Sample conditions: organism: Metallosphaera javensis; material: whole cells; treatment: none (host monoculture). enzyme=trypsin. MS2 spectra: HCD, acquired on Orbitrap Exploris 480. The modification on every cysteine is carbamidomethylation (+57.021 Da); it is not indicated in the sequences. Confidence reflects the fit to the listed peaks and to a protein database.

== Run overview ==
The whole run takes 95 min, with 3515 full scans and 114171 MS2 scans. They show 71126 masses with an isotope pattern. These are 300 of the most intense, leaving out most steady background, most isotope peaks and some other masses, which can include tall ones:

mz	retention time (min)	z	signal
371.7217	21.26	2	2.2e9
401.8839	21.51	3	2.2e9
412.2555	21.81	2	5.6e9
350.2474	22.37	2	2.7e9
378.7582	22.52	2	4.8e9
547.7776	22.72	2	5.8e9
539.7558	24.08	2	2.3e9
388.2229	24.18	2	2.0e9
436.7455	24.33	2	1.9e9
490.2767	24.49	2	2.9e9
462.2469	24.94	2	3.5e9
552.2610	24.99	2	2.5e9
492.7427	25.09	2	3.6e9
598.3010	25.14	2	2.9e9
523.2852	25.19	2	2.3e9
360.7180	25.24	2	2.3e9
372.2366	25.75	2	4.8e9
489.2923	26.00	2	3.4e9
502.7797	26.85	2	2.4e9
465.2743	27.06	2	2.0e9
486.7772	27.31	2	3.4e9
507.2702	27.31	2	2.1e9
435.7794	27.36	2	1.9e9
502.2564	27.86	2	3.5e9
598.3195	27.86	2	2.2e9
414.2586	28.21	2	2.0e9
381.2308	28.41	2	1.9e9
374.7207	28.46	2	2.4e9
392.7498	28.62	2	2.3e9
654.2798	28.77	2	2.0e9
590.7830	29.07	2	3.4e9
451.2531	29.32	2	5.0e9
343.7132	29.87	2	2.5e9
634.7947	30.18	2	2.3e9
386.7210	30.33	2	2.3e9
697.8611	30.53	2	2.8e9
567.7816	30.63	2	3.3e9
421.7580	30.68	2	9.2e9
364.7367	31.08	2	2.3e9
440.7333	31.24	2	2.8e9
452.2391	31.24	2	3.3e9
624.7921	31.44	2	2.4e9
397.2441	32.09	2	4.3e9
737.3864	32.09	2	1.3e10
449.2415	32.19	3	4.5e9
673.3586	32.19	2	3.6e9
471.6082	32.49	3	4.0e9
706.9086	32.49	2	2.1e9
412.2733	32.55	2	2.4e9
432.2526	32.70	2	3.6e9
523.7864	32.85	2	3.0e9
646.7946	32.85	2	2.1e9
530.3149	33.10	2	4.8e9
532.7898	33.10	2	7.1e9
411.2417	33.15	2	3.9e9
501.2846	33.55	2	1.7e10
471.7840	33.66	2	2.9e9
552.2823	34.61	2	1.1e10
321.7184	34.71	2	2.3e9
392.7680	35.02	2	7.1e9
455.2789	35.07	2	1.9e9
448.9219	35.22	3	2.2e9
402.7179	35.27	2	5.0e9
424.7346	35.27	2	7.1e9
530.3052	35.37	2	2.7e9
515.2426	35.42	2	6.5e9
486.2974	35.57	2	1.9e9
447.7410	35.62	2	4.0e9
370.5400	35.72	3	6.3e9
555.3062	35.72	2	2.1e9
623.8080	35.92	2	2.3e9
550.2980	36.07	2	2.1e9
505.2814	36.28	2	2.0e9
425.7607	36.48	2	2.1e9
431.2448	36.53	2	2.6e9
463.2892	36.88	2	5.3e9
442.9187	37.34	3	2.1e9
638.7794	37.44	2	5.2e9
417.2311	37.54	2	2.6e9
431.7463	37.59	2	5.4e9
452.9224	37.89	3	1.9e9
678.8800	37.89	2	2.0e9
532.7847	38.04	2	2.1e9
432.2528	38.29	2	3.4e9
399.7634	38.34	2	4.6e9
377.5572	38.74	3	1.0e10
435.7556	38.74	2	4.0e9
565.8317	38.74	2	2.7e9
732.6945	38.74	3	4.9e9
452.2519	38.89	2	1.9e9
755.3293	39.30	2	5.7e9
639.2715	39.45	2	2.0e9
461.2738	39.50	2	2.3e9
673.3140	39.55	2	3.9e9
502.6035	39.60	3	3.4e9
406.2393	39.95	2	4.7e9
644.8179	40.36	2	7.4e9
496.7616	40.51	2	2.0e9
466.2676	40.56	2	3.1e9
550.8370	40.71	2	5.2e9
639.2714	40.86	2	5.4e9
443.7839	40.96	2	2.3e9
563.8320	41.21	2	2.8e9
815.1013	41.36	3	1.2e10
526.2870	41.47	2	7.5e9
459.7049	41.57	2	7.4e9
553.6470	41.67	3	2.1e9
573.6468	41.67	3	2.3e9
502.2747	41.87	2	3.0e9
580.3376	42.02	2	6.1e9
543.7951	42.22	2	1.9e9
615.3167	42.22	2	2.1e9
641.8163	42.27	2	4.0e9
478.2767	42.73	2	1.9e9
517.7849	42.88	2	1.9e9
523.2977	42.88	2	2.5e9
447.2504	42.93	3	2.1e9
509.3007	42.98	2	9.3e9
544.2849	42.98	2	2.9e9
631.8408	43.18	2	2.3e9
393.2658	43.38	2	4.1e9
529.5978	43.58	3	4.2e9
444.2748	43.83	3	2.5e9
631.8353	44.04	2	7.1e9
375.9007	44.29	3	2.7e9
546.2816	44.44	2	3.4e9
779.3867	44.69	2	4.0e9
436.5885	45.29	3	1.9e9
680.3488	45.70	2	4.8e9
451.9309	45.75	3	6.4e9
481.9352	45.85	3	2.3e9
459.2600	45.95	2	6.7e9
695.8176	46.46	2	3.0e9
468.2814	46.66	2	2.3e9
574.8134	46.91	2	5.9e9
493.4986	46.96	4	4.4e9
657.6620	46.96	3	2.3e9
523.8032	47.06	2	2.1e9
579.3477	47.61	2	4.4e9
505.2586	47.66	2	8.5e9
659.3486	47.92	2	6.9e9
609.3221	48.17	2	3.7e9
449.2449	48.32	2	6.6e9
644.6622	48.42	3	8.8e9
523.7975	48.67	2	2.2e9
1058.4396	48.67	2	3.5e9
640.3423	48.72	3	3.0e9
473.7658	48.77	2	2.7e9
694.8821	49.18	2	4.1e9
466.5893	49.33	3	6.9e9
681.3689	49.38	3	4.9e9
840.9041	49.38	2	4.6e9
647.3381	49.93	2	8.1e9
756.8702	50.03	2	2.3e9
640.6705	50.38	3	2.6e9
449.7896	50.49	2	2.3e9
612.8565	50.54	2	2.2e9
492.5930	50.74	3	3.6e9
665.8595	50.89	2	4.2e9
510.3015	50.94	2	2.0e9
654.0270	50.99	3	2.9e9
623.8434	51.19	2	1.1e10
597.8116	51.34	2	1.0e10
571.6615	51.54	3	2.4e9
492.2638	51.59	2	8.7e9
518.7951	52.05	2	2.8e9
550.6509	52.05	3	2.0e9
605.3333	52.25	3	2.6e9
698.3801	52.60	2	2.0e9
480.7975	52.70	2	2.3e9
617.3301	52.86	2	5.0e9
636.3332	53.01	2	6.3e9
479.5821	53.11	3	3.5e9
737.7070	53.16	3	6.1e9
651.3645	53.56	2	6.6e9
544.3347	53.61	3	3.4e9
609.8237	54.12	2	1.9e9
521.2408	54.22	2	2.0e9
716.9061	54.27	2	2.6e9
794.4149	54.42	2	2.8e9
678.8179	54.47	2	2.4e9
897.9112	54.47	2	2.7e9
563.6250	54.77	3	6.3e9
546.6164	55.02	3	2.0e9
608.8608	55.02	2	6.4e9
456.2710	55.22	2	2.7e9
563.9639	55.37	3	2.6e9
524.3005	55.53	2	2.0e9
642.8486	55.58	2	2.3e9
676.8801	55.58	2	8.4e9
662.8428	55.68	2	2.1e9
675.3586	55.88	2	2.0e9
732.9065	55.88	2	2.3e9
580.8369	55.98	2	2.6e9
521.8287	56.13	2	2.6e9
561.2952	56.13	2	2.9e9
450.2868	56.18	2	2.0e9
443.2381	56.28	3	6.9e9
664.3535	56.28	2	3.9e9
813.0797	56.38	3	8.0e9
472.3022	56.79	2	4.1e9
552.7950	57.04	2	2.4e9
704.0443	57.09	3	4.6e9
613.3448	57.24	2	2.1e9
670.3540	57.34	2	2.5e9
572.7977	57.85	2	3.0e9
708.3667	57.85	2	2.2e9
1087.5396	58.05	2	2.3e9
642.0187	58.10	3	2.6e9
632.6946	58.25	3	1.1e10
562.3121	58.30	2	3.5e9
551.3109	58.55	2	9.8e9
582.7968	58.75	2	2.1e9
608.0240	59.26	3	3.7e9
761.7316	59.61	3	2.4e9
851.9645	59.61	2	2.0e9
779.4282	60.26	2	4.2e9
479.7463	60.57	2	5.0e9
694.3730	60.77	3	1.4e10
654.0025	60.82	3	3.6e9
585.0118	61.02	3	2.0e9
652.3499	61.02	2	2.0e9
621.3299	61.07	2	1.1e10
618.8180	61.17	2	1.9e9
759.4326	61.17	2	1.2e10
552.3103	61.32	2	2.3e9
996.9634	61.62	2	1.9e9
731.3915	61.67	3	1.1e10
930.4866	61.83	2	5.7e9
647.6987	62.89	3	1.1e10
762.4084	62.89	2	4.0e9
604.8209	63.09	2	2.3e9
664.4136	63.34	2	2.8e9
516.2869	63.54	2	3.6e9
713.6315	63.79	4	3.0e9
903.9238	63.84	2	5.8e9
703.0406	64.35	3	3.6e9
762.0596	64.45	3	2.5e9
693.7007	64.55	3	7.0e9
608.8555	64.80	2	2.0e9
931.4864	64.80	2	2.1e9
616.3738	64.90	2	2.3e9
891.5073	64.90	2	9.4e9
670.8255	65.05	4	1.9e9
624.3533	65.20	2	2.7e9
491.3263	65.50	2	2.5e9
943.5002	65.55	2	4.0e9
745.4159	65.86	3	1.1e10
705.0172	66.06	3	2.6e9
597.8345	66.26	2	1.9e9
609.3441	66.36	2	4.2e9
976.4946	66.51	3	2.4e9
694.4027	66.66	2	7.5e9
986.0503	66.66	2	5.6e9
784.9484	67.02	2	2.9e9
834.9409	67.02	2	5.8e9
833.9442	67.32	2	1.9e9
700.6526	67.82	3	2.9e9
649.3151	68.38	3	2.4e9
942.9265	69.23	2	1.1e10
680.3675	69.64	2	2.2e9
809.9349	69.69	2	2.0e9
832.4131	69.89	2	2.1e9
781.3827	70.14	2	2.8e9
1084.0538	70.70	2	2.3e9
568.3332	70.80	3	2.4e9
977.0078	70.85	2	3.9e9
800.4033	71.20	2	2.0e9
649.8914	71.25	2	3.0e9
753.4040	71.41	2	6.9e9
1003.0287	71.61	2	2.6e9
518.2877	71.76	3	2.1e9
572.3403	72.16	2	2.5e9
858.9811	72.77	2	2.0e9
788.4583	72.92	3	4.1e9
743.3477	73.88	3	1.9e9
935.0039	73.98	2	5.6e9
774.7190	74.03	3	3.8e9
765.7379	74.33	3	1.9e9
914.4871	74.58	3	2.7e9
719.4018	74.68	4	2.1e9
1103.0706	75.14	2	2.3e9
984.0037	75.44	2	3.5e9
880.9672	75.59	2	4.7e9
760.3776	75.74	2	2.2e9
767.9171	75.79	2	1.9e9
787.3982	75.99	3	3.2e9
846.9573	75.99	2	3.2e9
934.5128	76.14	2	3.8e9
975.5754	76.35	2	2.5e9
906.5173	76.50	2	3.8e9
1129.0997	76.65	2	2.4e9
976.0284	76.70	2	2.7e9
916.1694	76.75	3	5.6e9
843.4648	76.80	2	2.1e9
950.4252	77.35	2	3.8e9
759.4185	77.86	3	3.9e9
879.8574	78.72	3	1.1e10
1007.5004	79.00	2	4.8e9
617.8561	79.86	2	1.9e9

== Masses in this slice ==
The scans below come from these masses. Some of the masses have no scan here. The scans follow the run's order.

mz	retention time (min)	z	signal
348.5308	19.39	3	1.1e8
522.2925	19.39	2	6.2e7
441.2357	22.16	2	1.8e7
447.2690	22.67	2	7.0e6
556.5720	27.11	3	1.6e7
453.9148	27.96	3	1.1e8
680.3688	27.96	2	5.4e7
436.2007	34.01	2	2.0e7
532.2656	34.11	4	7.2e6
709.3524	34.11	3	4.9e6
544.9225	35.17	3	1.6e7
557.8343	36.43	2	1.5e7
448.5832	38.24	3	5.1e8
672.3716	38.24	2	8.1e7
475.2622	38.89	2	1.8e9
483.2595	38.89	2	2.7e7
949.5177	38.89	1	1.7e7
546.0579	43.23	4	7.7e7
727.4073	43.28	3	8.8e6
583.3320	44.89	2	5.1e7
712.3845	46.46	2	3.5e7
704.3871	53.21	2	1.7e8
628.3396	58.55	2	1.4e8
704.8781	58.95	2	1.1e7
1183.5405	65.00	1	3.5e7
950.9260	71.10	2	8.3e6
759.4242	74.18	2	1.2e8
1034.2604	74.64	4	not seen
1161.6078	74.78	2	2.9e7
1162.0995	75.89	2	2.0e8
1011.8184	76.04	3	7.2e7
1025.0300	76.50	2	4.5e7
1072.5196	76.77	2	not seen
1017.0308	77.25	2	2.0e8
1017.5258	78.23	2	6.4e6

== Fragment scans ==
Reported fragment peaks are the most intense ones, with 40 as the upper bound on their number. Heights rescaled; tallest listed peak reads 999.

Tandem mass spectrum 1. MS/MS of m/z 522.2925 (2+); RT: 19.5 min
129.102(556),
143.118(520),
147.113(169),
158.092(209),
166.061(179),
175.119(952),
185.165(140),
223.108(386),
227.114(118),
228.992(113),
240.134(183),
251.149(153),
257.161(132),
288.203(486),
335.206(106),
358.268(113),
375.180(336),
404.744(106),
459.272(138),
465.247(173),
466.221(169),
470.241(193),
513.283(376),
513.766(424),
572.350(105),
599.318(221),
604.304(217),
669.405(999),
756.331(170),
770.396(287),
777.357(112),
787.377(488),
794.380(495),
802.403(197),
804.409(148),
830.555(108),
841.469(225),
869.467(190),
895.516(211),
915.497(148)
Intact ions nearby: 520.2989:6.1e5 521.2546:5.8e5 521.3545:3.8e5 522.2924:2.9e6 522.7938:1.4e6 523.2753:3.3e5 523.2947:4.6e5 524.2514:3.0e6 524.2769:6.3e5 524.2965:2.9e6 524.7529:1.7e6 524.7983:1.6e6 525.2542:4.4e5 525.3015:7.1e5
Possible sequences:
1. MSRPIGQVR (99%)
Peak labels: 158.092: y1-NH3 | 175.119: y1 | 257.161: y2-NH3 | 335.206: y6^2 | 375.180: b3 | 404.744: y7-NH3^2 | 459.272: y4 | 513.283: prec-H2O^2 | 572.350: y5 | 669.405: y6 | 770.396: b7 | 841.469: a8 | 869.467: b8 | 895.516: y8-NH3

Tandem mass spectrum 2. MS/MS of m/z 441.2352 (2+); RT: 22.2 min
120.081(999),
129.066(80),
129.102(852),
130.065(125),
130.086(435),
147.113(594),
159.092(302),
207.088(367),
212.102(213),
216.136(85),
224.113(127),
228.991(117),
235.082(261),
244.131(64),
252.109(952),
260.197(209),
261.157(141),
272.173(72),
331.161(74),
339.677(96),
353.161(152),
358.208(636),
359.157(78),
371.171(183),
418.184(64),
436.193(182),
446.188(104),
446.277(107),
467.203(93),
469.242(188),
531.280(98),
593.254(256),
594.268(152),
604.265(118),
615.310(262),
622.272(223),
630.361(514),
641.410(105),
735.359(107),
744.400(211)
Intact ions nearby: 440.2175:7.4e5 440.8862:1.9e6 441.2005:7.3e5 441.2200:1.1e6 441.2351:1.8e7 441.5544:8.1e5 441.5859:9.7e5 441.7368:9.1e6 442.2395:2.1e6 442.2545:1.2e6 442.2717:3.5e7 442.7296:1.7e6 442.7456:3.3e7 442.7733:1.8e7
Possible sequences:
1. HNPSWLK (99%)
Peak labels: 129.102: y1-H2O | 130.086: y1-NH3 | 147.113: y1 | 159.092: Imm-W | 212.102: int. NP | 224.113: a2 | 235.082: b2-NH3 | 252.109: b2 | 260.197: y2 | 353.161: int. PSW-H2O | 371.171: int. PSW | 418.184: b4-H2O | 436.193: b4 | 446.277: y3 | 604.265: b5-H2O | 622.272: b5 | 630.361: y5 | 735.359: b6 | 744.400: y6

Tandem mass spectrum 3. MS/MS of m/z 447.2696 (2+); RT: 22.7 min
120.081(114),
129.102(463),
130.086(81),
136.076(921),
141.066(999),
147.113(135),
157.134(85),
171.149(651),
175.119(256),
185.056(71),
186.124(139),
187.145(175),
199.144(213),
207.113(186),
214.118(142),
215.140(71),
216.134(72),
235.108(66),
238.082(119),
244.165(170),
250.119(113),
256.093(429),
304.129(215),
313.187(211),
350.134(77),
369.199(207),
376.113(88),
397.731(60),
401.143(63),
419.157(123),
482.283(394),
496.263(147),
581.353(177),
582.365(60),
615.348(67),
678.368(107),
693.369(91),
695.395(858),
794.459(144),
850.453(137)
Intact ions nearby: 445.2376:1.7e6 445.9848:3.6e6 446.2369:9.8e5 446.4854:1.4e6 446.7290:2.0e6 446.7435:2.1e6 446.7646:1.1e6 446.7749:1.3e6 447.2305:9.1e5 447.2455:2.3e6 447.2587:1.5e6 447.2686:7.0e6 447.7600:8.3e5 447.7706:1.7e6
Possible sequences:
1. VVNVLGHR (99%)
Peak labels: 171.149: a2 | 175.119: y1 | 199.144: b2 | 313.187: b3 | 369.199: y3 | 397.731: y7^2 | 482.283: y4 | 581.353: y5 | 582.365: b6 | 678.368: y6-NH3 | 695.395: y6 | 794.459: y7

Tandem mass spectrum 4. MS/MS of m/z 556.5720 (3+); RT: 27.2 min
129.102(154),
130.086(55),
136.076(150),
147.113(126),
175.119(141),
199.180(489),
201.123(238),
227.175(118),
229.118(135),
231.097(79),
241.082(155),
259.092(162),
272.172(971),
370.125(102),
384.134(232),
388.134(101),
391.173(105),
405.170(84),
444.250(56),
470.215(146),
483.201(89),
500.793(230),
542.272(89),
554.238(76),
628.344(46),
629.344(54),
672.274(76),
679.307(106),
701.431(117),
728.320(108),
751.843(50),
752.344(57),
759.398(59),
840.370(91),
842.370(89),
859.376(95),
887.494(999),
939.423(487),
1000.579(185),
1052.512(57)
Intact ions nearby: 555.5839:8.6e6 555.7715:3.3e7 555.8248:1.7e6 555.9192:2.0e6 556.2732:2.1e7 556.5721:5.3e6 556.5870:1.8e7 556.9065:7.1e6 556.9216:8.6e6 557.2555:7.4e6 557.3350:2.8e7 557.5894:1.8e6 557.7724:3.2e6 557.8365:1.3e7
Possible sequences: unknown

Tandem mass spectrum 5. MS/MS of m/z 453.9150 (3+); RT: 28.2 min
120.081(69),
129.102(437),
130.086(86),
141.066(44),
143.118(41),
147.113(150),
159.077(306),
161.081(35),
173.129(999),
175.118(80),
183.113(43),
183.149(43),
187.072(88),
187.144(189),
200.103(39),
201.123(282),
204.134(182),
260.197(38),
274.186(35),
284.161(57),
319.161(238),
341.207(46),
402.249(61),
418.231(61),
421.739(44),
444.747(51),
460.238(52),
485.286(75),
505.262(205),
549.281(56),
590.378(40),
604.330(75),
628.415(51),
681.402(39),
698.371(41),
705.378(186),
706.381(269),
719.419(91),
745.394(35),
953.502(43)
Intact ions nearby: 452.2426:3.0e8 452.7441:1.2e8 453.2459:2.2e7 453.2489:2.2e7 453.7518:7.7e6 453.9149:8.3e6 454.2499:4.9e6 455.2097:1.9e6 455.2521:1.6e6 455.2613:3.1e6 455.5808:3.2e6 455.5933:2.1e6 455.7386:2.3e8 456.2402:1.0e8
Possible sequences:
1. TLKPEELM[Oxidation]QVR (90%)
Peak labels: 175.118: y1 | 187.144: a2 | 274.186: y2 | 402.249: y3 | 485.286: y4-CH4SO | 549.281: y4 | 698.371: b6 | 953.502: y8-CH4SO

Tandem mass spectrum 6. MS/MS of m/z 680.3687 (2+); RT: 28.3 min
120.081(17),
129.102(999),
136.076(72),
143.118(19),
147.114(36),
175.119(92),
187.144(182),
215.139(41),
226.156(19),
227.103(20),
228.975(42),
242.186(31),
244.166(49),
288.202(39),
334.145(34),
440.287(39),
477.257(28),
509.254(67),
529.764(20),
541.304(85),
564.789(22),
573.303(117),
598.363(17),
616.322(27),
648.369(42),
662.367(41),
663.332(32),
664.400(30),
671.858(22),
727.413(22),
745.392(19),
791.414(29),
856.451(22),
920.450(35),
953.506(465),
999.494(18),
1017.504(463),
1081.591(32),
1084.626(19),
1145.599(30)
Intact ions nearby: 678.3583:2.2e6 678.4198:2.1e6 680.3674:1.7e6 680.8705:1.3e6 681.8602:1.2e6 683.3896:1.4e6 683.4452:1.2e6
Possible sequences:
1. TLKPEELM[Oxidation]QVR (99%)
Peak labels: 175.119: y1 | 187.144: a2 | 215.139: b2 | 440.287: b4 | 477.257: y8-CH4SO^2 | 509.254: y8^2 | 541.304: y9-CH4SO^2 | 564.789: y9-NH3^2 | 573.303: y9^2 | 598.363: y5-CH4SO | 648.369: prec-CH4SO^2 | 662.367: y5 | 671.858: prec-NH3^2 | 727.413: y6-CH4SO | 791.414: y6 | 856.451: y7-CH4SO | 920.450: y7 | 953.506: y8-CH4SO | 999.494: y8-H2O | 1017.504: y8 | 1145.599: y9

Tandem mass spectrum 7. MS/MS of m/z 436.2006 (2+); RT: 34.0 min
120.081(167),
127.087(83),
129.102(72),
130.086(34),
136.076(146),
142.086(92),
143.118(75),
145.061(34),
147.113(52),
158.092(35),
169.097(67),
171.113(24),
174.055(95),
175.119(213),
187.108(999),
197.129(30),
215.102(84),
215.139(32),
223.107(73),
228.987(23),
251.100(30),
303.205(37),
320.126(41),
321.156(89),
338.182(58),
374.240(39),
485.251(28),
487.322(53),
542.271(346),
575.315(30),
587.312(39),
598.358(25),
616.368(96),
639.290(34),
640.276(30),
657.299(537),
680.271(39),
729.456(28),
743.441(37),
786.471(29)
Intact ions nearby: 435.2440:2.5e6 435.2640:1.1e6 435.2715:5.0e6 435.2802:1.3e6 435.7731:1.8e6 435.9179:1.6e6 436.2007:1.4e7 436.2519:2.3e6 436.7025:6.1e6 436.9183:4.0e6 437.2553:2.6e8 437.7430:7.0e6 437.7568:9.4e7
Possible sequences:
1. DVDGFYR (95%)
Peak labels: 120.081: Imm-F | 136.076: Imm-Y | 158.092: y1-NH3 | 175.119: y1 | 187.108: a2 | 215.102: b2 | 320.126: int. DGF | 321.156: y2-NH3 | 338.182: y2 | 485.251: y3 | 542.271: y4 | 639.290: y5-H2O | 640.276: y5-NH3 | 657.299: y5

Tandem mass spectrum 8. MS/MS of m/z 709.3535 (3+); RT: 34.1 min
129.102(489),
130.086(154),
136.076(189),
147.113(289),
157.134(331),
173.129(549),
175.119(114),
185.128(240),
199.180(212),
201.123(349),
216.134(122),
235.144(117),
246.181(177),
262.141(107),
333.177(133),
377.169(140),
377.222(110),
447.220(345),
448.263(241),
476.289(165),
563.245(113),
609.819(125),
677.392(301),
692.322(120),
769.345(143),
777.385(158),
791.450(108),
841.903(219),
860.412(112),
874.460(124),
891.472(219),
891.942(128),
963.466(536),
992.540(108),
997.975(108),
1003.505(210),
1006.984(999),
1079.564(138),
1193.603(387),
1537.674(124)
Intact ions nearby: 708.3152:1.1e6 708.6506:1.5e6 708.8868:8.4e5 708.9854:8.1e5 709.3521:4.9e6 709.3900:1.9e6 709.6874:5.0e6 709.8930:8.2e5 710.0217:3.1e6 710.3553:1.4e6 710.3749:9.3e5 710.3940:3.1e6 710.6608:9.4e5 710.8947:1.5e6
Possible sequences:
1. ISGSVEGERFDETKDVMVK (90%)
Peak labels: 129.102: y1-H2O | 130.086: y1-NH3 | 147.113: y1 | 173.129: a2 | 201.123: b2 | 246.181: y2 | 377.222: y3 | 476.289: y4 | 777.385: y13^2 | 841.903: y14^2 | 963.466: y17^2 | 997.975: y18-H2O^2 | 1006.984: y18^2

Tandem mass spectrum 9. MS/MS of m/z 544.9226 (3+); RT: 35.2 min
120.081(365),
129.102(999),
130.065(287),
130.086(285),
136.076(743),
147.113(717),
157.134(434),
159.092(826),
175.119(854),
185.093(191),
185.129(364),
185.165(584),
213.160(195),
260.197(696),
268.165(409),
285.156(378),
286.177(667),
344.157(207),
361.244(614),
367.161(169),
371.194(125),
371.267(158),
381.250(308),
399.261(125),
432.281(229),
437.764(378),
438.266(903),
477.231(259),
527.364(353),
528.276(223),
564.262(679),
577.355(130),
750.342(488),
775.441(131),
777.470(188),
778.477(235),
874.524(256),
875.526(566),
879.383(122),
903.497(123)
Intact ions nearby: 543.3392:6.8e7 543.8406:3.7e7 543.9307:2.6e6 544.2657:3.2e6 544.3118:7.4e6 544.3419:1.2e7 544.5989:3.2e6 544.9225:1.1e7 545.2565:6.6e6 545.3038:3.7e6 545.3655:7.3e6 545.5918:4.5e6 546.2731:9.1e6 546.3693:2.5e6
Possible sequences:
1. FKDVYTEWSSNEK (90%)
Peak labels: 120.081: Imm-F | 129.102: y1-H2O | 130.086: y1-NH3 | 136.076: Imm-Y | 147.113: y1 | 159.092: Imm-W | 367.161: y6-NH3^2 | 477.231: y4 | 564.262: y5 | 750.342: y6 | 879.383: y7

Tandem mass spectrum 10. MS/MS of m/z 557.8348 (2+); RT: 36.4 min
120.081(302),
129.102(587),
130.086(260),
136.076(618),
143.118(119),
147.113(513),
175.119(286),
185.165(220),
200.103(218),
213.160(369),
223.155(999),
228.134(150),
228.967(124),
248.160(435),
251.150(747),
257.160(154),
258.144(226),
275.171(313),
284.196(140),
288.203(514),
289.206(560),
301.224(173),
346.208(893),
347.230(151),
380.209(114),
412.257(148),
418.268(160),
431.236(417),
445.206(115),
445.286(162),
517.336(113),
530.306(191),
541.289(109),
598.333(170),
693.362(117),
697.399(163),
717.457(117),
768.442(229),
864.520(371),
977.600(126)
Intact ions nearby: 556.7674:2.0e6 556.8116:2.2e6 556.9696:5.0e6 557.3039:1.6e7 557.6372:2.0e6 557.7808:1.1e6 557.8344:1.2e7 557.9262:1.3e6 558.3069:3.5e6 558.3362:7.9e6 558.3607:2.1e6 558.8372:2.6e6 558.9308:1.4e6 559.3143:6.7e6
Possible sequences:
1. HLFTVVAVTK (99%)
Peak labels: 120.081: Imm-F | 129.102: y1-H2O | 130.086: y1-NH3 | 147.113: y1 | 223.155: a2 | 248.160: y2 | 251.150: b2 | 347.230: y3 | 380.209: b3-H2O | 418.268: y4 | 517.336: y5 | 598.333: b5 | 697.399: b6 | 717.457: y7 | 768.442: b7 | 864.520: y8 | 977.600: y9

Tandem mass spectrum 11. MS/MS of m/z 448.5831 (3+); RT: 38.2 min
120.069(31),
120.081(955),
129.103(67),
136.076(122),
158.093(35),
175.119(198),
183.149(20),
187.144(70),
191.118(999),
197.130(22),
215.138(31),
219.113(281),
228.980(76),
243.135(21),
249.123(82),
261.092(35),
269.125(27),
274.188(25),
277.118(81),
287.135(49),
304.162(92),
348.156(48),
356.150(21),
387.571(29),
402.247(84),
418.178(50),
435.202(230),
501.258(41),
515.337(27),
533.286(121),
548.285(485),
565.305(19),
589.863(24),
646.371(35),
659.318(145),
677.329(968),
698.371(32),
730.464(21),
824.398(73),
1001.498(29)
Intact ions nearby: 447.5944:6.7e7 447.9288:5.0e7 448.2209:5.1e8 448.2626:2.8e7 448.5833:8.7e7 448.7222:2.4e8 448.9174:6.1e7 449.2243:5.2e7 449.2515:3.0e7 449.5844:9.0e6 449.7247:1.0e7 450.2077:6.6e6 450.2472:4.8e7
Against scan 6, this peptide measures about 16.00 Da lighter. Recurring here: that scan's b2 and y1. Moved by the same mass, divided by the ion's charge: that scan's y5 to 646.371, y8^2 to 501.258, y9^2 to 565.305.
Possible sequences:
1. TLKPEELMQVR (90%)
Peak labels: 158.093: y1-NH3 | 175.119: y1 | 187.144: a2 | 197.130: b2-H2O | 215.138: b2 | 274.188: y2 | 402.247: y3 | 501.258: y8^2 | 533.286: y4 | 565.305: y9^2 | 646.371: y5 | 698.371: b6

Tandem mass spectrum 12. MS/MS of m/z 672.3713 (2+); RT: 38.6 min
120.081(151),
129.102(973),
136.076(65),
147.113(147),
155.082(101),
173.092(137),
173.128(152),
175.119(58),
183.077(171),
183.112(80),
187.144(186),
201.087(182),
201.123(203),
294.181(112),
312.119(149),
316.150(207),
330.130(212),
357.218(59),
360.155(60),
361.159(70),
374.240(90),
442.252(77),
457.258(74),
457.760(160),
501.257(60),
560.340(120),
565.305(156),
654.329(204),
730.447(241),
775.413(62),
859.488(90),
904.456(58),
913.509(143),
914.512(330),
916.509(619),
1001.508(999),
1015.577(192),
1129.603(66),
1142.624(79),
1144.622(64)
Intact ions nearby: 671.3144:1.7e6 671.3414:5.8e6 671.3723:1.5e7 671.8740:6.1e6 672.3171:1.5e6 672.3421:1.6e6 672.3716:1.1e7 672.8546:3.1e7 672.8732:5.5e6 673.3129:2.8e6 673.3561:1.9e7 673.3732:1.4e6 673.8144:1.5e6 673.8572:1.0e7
The same neutral mass as scan 11, in a different charge state and at about the same time. Recurring here: that scan's y1, y8^2 and y9^2.
Possible sequences:
1. TLKPEELMQVR (99%)
Peak labels: 175.119: y1 | 187.144: a2 | 501.257: y8^2 | 565.305: y9^2 | 775.413: y6 | 904.456: y7 | 1001.508: y8 | 1129.603: y9

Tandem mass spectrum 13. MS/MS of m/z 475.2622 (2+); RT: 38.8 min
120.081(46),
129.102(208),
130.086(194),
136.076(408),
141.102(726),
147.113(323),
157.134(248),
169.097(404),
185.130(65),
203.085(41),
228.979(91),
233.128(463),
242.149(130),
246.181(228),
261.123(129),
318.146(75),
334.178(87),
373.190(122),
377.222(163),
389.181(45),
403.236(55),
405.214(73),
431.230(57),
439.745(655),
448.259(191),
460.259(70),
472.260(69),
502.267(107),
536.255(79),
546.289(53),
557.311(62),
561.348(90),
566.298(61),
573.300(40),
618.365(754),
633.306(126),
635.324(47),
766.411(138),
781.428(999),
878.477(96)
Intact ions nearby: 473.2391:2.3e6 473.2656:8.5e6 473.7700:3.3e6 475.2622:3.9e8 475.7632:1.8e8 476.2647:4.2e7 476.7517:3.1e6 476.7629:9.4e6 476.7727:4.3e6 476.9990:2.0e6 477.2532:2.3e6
Possible sequences:
1. APYGLAMVK (99%)
Peak labels: 129.102: y1-H2O | 130.086: y1-NH3 | 136.076: Imm-Y | 141.102: a2 | 147.113: y1 | 157.134: int. LA-CO | 169.097: b2 | 185.130: int. LA | 203.085: int. AM | 233.128: int. PY-CO | 242.149: int. GLA | 246.181: y2 | 261.123: int. PY | 318.146: int. PYG | 334.178: int. YGL | 373.190: int. GLAM | 377.222: y3 | 389.181: b4 | 405.214: int. YGLA | 431.230: y4-NH3 | 439.745: y8^2 | 448.259: y4 | 502.267: b5 | 561.348: y5 | 573.300: b6 | 618.365: y6 | 633.306: int. PYGLAM | 781.428: y7 | 878.477: y8

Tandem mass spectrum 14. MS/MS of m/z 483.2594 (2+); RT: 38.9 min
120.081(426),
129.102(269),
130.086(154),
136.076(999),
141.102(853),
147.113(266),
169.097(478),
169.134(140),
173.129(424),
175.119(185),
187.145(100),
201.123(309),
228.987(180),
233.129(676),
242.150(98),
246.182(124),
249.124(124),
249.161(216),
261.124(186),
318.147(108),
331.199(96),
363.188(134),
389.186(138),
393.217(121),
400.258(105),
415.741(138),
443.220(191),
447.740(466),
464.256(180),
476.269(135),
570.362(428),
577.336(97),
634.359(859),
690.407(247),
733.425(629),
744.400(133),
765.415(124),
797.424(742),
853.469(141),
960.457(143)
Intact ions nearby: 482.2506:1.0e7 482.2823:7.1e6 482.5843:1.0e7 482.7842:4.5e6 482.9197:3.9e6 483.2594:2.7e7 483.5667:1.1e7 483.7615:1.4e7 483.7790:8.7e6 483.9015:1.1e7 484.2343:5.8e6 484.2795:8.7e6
Against scan 13, the neutral mass is about 15.99 Da heavier. The peaks in common include scan 13's b2, b4, y1 and y2. Shifted by that mass: scan 13's y3 to 393.217, y4 to 464.256, y5 to 577.336, y6 to 634.359, y7 to 797.424.
Possible sequences:
1. APYGLAM[Oxidation]VK (99%)
Peak labels: 129.102: y1-H2O | 130.086: y1-NH3 | 136.076: Imm-Y | 141.102: a2 | 147.113: y1 | 169.097: b2 | 233.129: int. PY-CO | 242.150: int. GLA | 246.182: y2 | 261.124: int. PY | 318.147: int. PYG | 389.186: b4 | 393.217: y3 | 400.258: y4-CH4SO | 415.741: y8-CH4SO^2 | 447.740: y8^2 | 464.256: y4 | 570.362: y6-CH4SO | 577.336: y5 | 634.359: y6 | 733.425: y7-CH4SO | 797.424: y7
Looks chimeric with: IYTILSEK [z=2] - 363.188: y3 | 476.269: y4 | 690.407: y6 | 853.469: y7

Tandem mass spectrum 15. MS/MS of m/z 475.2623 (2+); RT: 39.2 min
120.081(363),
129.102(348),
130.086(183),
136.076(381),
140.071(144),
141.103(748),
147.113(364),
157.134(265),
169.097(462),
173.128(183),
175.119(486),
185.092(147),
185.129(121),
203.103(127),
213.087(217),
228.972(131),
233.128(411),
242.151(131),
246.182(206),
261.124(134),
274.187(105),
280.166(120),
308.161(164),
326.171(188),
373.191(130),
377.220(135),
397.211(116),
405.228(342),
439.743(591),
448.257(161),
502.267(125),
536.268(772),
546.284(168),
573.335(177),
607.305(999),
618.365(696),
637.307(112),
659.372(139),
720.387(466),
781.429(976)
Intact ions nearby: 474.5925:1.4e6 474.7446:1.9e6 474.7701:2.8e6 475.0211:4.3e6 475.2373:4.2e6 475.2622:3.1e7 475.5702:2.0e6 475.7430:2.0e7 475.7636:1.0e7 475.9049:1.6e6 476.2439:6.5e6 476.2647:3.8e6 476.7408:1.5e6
The same precursor as scan 13 and at about the same time. Recurring here: scan 13's b5, y1, y2, y3, y4, y6, y7 and y8^2.
Possible sequences:
1. APYGLAMVK (99%)
Peak labels: 129.102: y1-H2O | 130.086: y1-NH3 | 136.076: Imm-Y | 141.103: a2 | 147.113: y1 | 157.134: int. LA-CO | 169.097: b2 | 185.129: int. LA | 233.128: int. PY-CO | 242.151: int. GLA | 246.182: y2 | 261.124: int. PY | 373.191: int. GLAM | 377.220: y3 | 439.743: y8^2 | 448.257: y4 | 502.267: b5 | 618.365: y6 | 781.429: y7

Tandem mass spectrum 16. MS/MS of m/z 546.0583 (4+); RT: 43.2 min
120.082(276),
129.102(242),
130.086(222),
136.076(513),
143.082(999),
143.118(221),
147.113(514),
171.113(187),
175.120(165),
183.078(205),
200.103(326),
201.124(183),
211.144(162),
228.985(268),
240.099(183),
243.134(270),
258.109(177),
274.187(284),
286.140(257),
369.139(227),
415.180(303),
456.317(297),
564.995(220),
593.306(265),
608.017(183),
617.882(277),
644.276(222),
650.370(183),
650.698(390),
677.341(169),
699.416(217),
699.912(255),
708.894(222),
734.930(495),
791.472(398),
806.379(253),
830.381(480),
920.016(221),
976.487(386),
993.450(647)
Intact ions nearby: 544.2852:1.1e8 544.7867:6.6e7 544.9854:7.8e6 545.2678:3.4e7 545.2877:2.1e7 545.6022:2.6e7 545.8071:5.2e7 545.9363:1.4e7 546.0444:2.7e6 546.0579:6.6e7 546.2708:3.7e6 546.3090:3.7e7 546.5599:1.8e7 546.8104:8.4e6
Possible sequences:
1. AAAQEQLAYHATKLEVPLVK selected as M+1 (90%)
Peak labels: 129.102: y1-H2O | 130.086: y1-NH3 | 136.076: Imm-Y | 143.082: b2 | 147.113: y1 | 456.317: y4 | 617.882: y11^2 | 699.416: y12^2 | 699.912: y12^2 M+1 | 734.930: y13^2 | 791.472: y14^2 | 920.016: y16^2

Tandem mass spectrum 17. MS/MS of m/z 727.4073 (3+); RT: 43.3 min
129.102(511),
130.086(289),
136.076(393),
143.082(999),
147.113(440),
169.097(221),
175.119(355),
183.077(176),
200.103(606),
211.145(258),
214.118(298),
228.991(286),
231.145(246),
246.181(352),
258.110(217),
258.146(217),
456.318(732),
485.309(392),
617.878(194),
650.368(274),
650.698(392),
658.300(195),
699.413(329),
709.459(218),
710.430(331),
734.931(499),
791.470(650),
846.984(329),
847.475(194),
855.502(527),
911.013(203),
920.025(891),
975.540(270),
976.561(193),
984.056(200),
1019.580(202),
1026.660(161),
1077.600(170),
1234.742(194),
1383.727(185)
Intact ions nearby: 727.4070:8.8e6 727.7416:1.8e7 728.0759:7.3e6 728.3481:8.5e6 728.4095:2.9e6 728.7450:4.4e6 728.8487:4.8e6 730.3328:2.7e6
Possible sequences:
1. AAAQEQLAYHATKLEVPLVK (99%)
Peak labels: 129.102: y1-H2O | 130.086: y1-NH3 | 136.076: Imm-Y | 143.082: b2 | 147.113: y1 | 200.103: int. AQ | 211.145: int. PL | 214.118: b3 | 246.181: y2 | 258.110: int. QE | 456.318: y4 | 617.878: y11^2 | 699.413: y12^2 | 734.931: y13^2 | 791.470: y14^2 | 846.984: y15-NH3^2 | 855.502: y15^2 | 911.013: y16-H2O^2 | 920.025: y16^2 | 975.540: y17-NH3^2 | 984.056: y17^2 | 1019.580: y18^2 | 1026.660: y9 | 1234.742: y11 | 1383.727: b13

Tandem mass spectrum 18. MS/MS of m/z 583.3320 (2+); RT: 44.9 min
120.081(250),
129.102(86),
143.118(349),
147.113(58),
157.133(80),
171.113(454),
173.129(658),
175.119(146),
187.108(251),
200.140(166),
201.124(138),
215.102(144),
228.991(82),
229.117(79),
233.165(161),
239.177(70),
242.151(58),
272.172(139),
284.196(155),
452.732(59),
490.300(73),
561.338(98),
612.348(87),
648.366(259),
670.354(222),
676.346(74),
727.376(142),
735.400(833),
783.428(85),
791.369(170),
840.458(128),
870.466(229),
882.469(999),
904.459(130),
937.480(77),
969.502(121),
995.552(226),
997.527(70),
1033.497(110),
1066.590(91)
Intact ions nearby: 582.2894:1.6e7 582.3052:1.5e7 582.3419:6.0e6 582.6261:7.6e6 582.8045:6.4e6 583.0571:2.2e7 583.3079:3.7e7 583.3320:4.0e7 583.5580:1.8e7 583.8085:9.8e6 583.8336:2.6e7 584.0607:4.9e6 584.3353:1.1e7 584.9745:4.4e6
Possible sequences:
1. VAIFSSATITR (99%)
Peak labels: 120.081: Imm-F | 143.118: a2 | 171.113: b2 | 175.119: y1 | 284.196: b3 | 490.300: y4 | 561.338: y5 | 648.366: y6 | 735.400: y7 | 882.469: y8 | 995.552: y9 | 1066.590: y10

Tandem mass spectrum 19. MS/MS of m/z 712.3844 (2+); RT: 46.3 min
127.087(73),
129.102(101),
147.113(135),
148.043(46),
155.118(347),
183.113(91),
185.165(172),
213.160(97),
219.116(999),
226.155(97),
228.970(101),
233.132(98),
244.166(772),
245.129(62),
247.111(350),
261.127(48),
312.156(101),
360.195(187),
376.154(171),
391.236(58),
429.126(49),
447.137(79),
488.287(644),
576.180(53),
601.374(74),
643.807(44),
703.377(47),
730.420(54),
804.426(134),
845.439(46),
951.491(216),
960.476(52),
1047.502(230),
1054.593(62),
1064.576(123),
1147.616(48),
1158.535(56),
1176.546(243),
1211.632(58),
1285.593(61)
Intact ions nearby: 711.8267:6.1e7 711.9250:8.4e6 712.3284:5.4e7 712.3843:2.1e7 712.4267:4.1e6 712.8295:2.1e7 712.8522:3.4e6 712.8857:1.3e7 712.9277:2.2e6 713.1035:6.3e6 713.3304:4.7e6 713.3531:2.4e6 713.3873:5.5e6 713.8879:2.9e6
Possible sequences:
1. LVM[Oxidation]LFTNNQSIK (99%)
Peak labels: 129.102: y1-H2O | 147.113: y1 | 185.165: a2 | 213.160: b2 | 360.195: b3 | 703.377: y6 | 804.426: y7 | 951.491: y8 | 1064.576: y9 | 1147.616: y10-CH4SO

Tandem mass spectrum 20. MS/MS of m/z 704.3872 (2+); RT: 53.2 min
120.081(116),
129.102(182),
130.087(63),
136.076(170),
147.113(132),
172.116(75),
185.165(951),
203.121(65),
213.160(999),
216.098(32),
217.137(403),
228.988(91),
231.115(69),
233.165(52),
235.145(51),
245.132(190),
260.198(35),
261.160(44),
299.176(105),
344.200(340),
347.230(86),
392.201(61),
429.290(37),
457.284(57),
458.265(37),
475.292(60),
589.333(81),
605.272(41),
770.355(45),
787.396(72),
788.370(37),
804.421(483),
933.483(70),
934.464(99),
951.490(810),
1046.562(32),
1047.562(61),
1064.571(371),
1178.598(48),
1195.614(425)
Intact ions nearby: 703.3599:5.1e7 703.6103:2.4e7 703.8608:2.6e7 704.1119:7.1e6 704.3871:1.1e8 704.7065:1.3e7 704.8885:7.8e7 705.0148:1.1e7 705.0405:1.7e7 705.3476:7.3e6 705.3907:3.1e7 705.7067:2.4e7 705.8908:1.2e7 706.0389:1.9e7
Against scan 19, the neutral mass is about 15.99 Da lighter. Shared peaks include that scan's b2, y1, y7, y8 and y9. Shifted by that mass: that scan's b3 to 344.200.
Possible sequences:
1. LVMLFTNNQSIK (99%)
Peak labels: 120.081: Imm-F | 129.102: y1-H2O | 130.087: y1-NH3 | 147.113: y1 | 185.165: a2 | 203.121: int. VM-CO | 213.160: b2 | 216.098: int. TN | 217.137: int. ML-CO | 231.115: int. VM | 233.165: int. LF-CO | 245.132: int. ML | 260.198: y2 | 261.160: int. LF | 344.200: b3 | 347.230: y3 | 392.201: int. MLF | 429.290: a4 | 457.284: b4 | 458.265: y4-NH3 | 475.292: y4 | 589.333: y5 | 787.396: y7-NH3 | 804.421: y7 | 933.483: b8 | 934.464: y8-NH3 | 951.490: y8 | 1046.562: y9-H2O | 1064.571: y9 | 1178.598: y10-NH3 | 1195.614: y10

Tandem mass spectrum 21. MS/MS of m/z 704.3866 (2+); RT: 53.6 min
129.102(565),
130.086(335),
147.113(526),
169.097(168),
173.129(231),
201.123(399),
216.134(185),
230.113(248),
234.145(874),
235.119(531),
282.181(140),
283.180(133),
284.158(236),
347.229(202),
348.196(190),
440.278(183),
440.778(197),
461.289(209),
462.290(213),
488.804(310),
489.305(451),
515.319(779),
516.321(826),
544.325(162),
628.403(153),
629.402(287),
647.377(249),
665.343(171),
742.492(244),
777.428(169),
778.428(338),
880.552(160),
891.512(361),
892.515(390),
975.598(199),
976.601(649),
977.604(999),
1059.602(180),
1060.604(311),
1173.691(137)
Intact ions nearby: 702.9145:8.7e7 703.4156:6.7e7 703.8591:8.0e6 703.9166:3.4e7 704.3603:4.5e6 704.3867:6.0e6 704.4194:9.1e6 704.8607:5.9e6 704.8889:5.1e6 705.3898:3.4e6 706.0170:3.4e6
Possible sequences:
1. LVMLFTNNQSIK (60%)
Peak labels: 129.102: y1-H2O | 130.086: y1-NH3 | 147.113: y1 | 347.229: y3

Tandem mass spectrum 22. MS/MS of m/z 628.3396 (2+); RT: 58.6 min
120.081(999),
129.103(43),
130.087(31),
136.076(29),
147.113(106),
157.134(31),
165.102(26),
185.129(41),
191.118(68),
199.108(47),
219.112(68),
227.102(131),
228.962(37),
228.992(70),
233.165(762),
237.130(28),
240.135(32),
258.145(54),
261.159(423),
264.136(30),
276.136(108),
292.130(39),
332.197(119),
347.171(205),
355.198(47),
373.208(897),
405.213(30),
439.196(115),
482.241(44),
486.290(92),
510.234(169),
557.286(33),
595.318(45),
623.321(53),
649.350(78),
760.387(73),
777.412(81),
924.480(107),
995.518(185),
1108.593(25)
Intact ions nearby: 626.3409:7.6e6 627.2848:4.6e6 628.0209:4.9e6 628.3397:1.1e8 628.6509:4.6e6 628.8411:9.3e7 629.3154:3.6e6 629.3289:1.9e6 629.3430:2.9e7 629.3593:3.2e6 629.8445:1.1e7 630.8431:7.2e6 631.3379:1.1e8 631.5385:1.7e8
Possible sequences:
1. FLAFQYIPEK (99%)
Peak labels: 120.081: Imm-F | 129.103: y1-H2O | 130.087: y1-NH3 | 136.076: Imm-Y | 147.113: y1 | 157.134: int. LA-CO | 185.129: int. LA | 191.118: int. AF-CO | 199.108: int. PE-CO | 219.112: int. AF | 227.102: int. PE | 233.165: a2 | 258.145: y2-H2O | 261.159: b2 | 264.136: int. QY-CO | 276.136: int. FQ | 292.130: int. QY | 332.197: b3 | 347.171: int. AFQ | 355.198: y3-H2O | 373.208: y3 | 405.213: int. QYI | 439.196: int. FQY | 486.290: y4 | 510.234: int. AFQY | 649.350: y5 | 760.387: y6-NH3 | 777.412: y6 | 924.480: y7 | 995.518: y8 | 1108.593: y9

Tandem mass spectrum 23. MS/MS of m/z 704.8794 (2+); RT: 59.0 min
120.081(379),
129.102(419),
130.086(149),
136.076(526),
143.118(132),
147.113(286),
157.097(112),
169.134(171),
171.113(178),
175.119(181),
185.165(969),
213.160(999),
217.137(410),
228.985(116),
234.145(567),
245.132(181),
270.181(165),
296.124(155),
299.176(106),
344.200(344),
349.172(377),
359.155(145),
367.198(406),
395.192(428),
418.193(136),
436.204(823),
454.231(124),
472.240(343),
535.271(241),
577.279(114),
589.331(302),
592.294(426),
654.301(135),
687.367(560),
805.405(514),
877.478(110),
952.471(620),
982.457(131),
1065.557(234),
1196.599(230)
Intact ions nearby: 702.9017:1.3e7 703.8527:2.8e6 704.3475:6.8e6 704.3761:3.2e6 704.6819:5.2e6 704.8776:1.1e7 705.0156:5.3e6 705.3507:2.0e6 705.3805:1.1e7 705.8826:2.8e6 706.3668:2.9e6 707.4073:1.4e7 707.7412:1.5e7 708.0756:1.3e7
Relative to scan 20, this peptide measures about 0.98 Da heavier. Recurring here: scan 20's b2, b3, y1 and y5. Shifted by that mass: scan 20's y7 to 805.405, y8 to 952.471, y9 to 1065.557, y10 to 1196.599.
Possible sequences:
1. LVMLFTN[Deamidated]NQSIK (90%)
Peak labels: 120.081: Imm-F | 129.102: y1-H2O | 130.086: y1-NH3 | 147.113: y1 | 185.165: a2 | 213.160: b2 | 344.200: b3 | 589.331: y5 | 805.405: y7 | 952.471: y8 | 1065.557: y9 | 1196.599: y10

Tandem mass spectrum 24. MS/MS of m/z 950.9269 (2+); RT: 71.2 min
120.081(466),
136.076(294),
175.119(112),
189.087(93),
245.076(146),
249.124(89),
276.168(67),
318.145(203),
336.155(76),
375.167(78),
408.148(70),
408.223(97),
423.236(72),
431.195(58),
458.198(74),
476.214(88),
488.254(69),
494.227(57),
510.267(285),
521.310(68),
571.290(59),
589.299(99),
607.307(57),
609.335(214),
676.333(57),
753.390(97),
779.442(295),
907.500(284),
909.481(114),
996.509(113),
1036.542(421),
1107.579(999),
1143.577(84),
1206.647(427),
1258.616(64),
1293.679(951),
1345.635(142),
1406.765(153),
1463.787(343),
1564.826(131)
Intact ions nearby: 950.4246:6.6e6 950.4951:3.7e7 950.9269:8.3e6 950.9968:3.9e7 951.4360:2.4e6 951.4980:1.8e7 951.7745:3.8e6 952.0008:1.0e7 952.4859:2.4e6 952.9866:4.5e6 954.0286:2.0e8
Possible sequences: unassigned
Seems to contain ions of: TSFTGLSVAEQGIVSFTR [z=2] - 175.119: y1 | 189.087: b2 | 276.168: y2 | 336.155: b3 | 423.236: y3 | 494.227: b5 | 510.267: y4 | 607.307: b6 | 609.335: y5 | 779.442: y7 | 907.500: y8 | 1036.542: y9 | 1107.579: y10 | 1206.647: y11 | 1293.679: y12 | 1406.765: y13 | 1463.787: y14 | 1564.826: y15

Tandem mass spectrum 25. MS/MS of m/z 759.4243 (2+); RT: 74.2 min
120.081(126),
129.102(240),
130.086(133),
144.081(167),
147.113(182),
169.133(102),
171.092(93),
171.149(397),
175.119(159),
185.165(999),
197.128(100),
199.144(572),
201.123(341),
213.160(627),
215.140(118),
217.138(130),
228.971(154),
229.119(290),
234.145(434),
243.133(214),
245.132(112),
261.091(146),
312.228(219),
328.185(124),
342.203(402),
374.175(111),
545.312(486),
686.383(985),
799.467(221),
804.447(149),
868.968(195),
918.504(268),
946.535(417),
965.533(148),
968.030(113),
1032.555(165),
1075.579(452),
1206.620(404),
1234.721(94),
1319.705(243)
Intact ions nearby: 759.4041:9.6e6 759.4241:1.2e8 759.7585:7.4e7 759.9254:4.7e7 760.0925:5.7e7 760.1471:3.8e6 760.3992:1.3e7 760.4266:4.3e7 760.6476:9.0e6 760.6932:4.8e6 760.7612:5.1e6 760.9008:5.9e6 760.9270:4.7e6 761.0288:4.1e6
Possible sequences:
1. VVLMEFIPSVVER (99%)
Peak labels: 120.081: Imm-F | 171.149: a2 | 175.119: y1 | 199.144: b2 | 312.228: b3 | 328.185: int. VVE | 374.175: int. LME | 686.383: y6 | 799.467: y7 | 946.535: y8 | 1075.579: y9 | 1206.620: y10 | 1319.705: y11

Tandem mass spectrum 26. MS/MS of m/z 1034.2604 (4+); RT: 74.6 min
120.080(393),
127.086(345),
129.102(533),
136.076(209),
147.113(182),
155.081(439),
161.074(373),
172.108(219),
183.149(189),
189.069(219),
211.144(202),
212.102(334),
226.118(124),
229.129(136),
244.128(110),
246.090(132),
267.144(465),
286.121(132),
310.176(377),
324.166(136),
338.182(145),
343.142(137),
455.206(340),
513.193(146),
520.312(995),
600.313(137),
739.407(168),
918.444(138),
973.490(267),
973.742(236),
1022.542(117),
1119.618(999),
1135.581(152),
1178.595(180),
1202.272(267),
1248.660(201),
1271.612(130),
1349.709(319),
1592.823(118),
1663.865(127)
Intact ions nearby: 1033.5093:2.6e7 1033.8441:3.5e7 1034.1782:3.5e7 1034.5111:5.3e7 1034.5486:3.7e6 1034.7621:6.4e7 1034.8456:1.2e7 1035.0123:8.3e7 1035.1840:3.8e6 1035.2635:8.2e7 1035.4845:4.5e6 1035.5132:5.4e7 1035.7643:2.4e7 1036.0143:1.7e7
Possible sequences:
1. GMGP[Oxidation]GIAELDIEERPSEPIAIFMADKTEPGAFNLPLYK selected as M+1 (50%)
2. GMGPGIAELDIEERPSEPIAIFM[Oxidation]ADKTEPGAFNLPLYK selected as M+1 (30%)
Too few site-determining ions to place the modification firmly.
Peak labels for the first candidate: 120.080: Imm-F | 127.086: int. PG-CO | 129.102: y1-H2O | 136.076: Imm-Y | 147.113: y1 | 155.081: int. PG | 161.074: a2 | 183.149: int. PI-CO | 189.069: b2 | 211.144: int. PI | 226.118: int. PGA | 244.128: int. DK | 246.090: b3 | 310.176: y2 | 520.312: y4 | 600.313: int. PGAFNL | 739.407: y13^2 | 1119.618: y10 | 1135.581: y30^3 | 1178.595: y31^3 | 1202.272: y32^3 | 1248.660: y11 | 1349.709: y12 | 1592.823: y14 | 1663.865: y15

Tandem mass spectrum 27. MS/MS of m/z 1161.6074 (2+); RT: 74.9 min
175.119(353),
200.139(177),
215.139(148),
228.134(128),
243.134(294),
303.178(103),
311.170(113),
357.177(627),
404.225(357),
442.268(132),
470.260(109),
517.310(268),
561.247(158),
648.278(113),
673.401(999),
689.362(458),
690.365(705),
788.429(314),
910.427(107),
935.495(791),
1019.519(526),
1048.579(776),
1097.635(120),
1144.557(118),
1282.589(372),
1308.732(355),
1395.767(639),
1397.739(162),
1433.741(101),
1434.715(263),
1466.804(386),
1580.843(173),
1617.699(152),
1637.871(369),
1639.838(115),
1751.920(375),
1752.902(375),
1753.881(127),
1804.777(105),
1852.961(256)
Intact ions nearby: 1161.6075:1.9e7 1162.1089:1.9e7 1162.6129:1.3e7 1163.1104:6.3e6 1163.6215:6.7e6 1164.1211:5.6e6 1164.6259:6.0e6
Possible sequences:
1. LENLTNGNASFIIFDGVITQR (99%)
Peak labels: 175.119: y1 | 200.139: int. NL-CO | 215.139: a2 | 228.134: int. NL | 243.134: b2 | 303.178: y2 | 357.177: b3 | 404.225: y3 | 442.268: a4 | 470.260: b4 | 517.310: y4 | 673.401: y6 | 788.429: y7 | 910.427: b9-NH3 | 935.495: y8 | 1048.579: y9 | 1308.732: y11 | 1395.767: y12 | 1466.804: y13 | 1580.843: y14 | 1637.871: y15 | 1751.920: y16 | 1852.961: y17

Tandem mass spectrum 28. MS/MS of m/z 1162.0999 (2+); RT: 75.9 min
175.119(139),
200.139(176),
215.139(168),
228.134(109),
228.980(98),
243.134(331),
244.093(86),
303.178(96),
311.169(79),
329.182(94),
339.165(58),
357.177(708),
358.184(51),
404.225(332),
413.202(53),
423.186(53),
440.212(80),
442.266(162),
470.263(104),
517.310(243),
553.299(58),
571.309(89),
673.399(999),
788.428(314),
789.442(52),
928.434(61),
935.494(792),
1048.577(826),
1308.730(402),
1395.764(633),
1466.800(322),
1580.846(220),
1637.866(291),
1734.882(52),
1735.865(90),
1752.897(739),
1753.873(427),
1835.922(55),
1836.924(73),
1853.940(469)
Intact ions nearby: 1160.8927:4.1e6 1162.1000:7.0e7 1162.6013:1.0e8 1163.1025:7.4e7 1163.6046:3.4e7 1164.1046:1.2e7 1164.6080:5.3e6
Relative to scan 27, this peptide measures about 0.98 Da heavier. Recurring here: that scan's y7, y8, y9, y11, y12, y13, y14 and y15. Shifted by that mass: scan 27's y16 to 1752.897, y17 to 1853.940.
Possible sequences:
1. LENLTN[Deamidated]GNASFIIFDGVITQR (99%)
Peak labels: 175.119: y1 | 200.139: int. NL-CO | 215.139: a2 | 228.134: int. NL | 243.134: b2 | 244.093: int. EN | 303.178: y2 | 329.182: a3 | 339.165: b3-H2O | 357.177: b3 | 404.225: y3 | 442.266: a4 | 470.263: b4 | 517.310: y4 | 553.299: b5-H2O | 571.309: b5 | 673.399: y6 | 788.428: y7 | 928.434: b9 | 935.494: y8 | 1048.577: y9 | 1308.730: y11 | 1395.764: y12 | 1466.800: y13 | 1580.846: y14 | 1637.866: y15 | 1734.882: y16-H2O | 1735.865: y16-NH3 | 1752.897: y16 | 1835.922: y17-H2O | 1836.924: y17-NH3 | 1853.940: y17

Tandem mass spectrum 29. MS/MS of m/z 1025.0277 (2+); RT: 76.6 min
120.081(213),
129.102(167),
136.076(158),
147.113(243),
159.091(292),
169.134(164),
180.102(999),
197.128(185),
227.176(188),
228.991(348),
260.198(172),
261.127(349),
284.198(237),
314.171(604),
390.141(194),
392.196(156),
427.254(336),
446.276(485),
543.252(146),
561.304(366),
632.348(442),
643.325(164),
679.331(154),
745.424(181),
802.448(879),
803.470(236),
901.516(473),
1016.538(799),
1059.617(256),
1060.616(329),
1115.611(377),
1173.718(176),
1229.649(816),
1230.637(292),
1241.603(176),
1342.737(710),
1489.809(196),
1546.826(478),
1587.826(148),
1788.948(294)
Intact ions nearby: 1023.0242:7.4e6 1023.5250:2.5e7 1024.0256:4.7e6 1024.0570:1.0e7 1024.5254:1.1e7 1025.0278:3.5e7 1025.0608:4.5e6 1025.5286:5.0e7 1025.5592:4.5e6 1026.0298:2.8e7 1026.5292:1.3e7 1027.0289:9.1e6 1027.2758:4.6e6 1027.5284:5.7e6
Possible sequences:
1. LM[Oxidation]GGQGFLNVDVGLADWLK (99%)
Peak labels: 120.081: Imm-F | 129.102: y1-H2O | 147.113: y1 | 159.091: Imm-W | 197.128: b2-CH4SO | 260.198: y2 | 261.127: b2 | 314.171: int. VDV | 446.276: y3 | 561.304: y4 | 632.348: y5 | 643.325: b7-CH4SO | 745.424: y6 | 802.448: y7 | 901.516: y8 | 1016.538: y9 | 1115.611: y10 | 1229.649: y11 | 1342.737: y12 | 1489.809: y13 | 1546.826: y14

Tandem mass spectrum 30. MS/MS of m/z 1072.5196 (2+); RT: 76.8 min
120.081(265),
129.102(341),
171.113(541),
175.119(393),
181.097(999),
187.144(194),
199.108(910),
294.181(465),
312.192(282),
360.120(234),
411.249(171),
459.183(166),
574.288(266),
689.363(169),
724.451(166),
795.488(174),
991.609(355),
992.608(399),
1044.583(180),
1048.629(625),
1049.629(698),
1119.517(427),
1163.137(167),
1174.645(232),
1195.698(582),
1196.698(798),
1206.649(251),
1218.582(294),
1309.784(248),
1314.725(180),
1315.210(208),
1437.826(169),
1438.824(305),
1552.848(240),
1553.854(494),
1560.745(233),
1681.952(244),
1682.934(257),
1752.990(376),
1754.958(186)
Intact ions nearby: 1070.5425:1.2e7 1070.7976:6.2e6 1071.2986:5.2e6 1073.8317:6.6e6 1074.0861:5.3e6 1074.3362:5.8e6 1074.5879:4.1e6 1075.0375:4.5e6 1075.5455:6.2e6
Possible sequences:
1. IENNLNDIVSMFDISYTR (60%)
Peak labels: 120.081: Imm-F | 175.119: y1 | 1119.517: y9 | 1218.582: y10 | 1560.745: y13

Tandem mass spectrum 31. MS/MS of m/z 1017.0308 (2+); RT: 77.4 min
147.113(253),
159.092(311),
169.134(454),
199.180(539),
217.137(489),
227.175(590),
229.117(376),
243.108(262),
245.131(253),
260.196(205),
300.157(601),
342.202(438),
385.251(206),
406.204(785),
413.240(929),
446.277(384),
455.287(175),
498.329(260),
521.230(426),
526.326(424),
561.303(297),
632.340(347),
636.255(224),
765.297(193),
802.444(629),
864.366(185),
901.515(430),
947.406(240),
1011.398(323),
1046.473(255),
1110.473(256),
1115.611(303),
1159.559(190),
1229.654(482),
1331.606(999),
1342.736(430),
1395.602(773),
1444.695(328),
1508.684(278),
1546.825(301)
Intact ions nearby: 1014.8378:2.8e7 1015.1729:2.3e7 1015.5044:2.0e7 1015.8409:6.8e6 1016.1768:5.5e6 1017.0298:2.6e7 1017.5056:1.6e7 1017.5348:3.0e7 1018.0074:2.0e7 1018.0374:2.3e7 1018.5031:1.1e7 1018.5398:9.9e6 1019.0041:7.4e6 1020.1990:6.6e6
Compared with scan 29, this peptide measures about 15.99 Da lighter. Shared peaks include scan 29's y4, y5, y7, y8, y10, y11, y12 and y14. Shifted by that mass: scan 29's b2 to 245.131.
Possible sequences:
1. LMGGQGFLNVDVGLADWLK (99%)
Peak labels: 147.113: y1 | 159.092: Imm-W | 217.137: a2 | 243.108: int. GGQ | 245.131: b2 | 260.196: y2 | 300.157: int. LAD | 446.277: y3 | 561.303: y4 | 632.340: y5 | 802.444: y7 | 901.515: y8 | 1115.611: y10 | 1229.654: y11 | 1342.736: y12 | 1546.825: y14

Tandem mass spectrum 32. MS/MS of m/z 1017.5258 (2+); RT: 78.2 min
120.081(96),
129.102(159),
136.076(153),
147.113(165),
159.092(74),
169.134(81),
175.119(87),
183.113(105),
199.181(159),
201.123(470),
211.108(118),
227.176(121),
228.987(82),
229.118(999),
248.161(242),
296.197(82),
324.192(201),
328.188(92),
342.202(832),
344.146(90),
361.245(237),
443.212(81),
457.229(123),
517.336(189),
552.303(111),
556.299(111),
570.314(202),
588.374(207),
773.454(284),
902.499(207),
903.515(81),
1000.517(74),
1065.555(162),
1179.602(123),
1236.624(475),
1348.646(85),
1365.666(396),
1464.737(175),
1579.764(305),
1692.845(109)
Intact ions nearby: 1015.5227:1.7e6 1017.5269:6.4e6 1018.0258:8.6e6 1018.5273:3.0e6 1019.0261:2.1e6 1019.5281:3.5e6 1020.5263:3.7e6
Possible sequences: no confident match

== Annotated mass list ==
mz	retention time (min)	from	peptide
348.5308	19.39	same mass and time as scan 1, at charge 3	MSRPIGQVR
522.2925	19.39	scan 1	MSRPIGQVR
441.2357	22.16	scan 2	HNPSWLK
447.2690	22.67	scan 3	VVNVLGHR
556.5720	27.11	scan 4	not assigned
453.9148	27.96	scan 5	TLKPEELM[Oxidation]QVR
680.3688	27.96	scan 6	TLKPEELM[Oxidation]QVR
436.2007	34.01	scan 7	DVDGFYR
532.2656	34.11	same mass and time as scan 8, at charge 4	ISGSVEGERFDETKDVMVK
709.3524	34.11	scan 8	ISGSVEGERFDETKDVMVK
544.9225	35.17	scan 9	FKDVYTEWSSNEK
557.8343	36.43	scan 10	HLFTVVAVTK
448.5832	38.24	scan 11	TLKPEELMQVR
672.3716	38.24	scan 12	TLKPEELMQVR
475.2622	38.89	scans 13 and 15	APYGLAMVK
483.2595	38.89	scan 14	APYGLAM[Oxidation]VK
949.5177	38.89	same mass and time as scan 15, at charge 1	APYGLAMVK
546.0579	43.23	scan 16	AAAQEQLAYHATKLEVPLVK selected as M+1
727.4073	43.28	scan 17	AAAQEQLAYHATKLEVPLVK
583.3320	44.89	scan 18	VAIFSSATITR
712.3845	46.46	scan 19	LVM[Oxidation]LFTNNQSIK
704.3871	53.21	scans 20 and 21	LVMLFTNNQSIK
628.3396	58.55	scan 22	FLAFQYIPEK
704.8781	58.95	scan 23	LVMLFTN[Deamidated]NQSIK
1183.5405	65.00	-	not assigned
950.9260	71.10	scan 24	not assigned
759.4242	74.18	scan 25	VVLMEFIPSVVER
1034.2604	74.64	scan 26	GMGP[Oxidation]GIAELDIEERPSEPIAIFMADKTEPGAFNLPLYK selected as M+1 (only a guess)
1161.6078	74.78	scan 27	LENLTNGNASFIIFDGVITQR
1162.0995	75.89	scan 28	LENLTN[Deamidated]GNASFIIFDGVITQR
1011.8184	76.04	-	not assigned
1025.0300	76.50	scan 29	LM[Oxidation]GGQGFLNVDVGLADWLK
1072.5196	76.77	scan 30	IENNLNDIVSMFDISYTR (uncertain)
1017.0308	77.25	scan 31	LMGGQGFLNVDVGLADWLK
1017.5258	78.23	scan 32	not assigned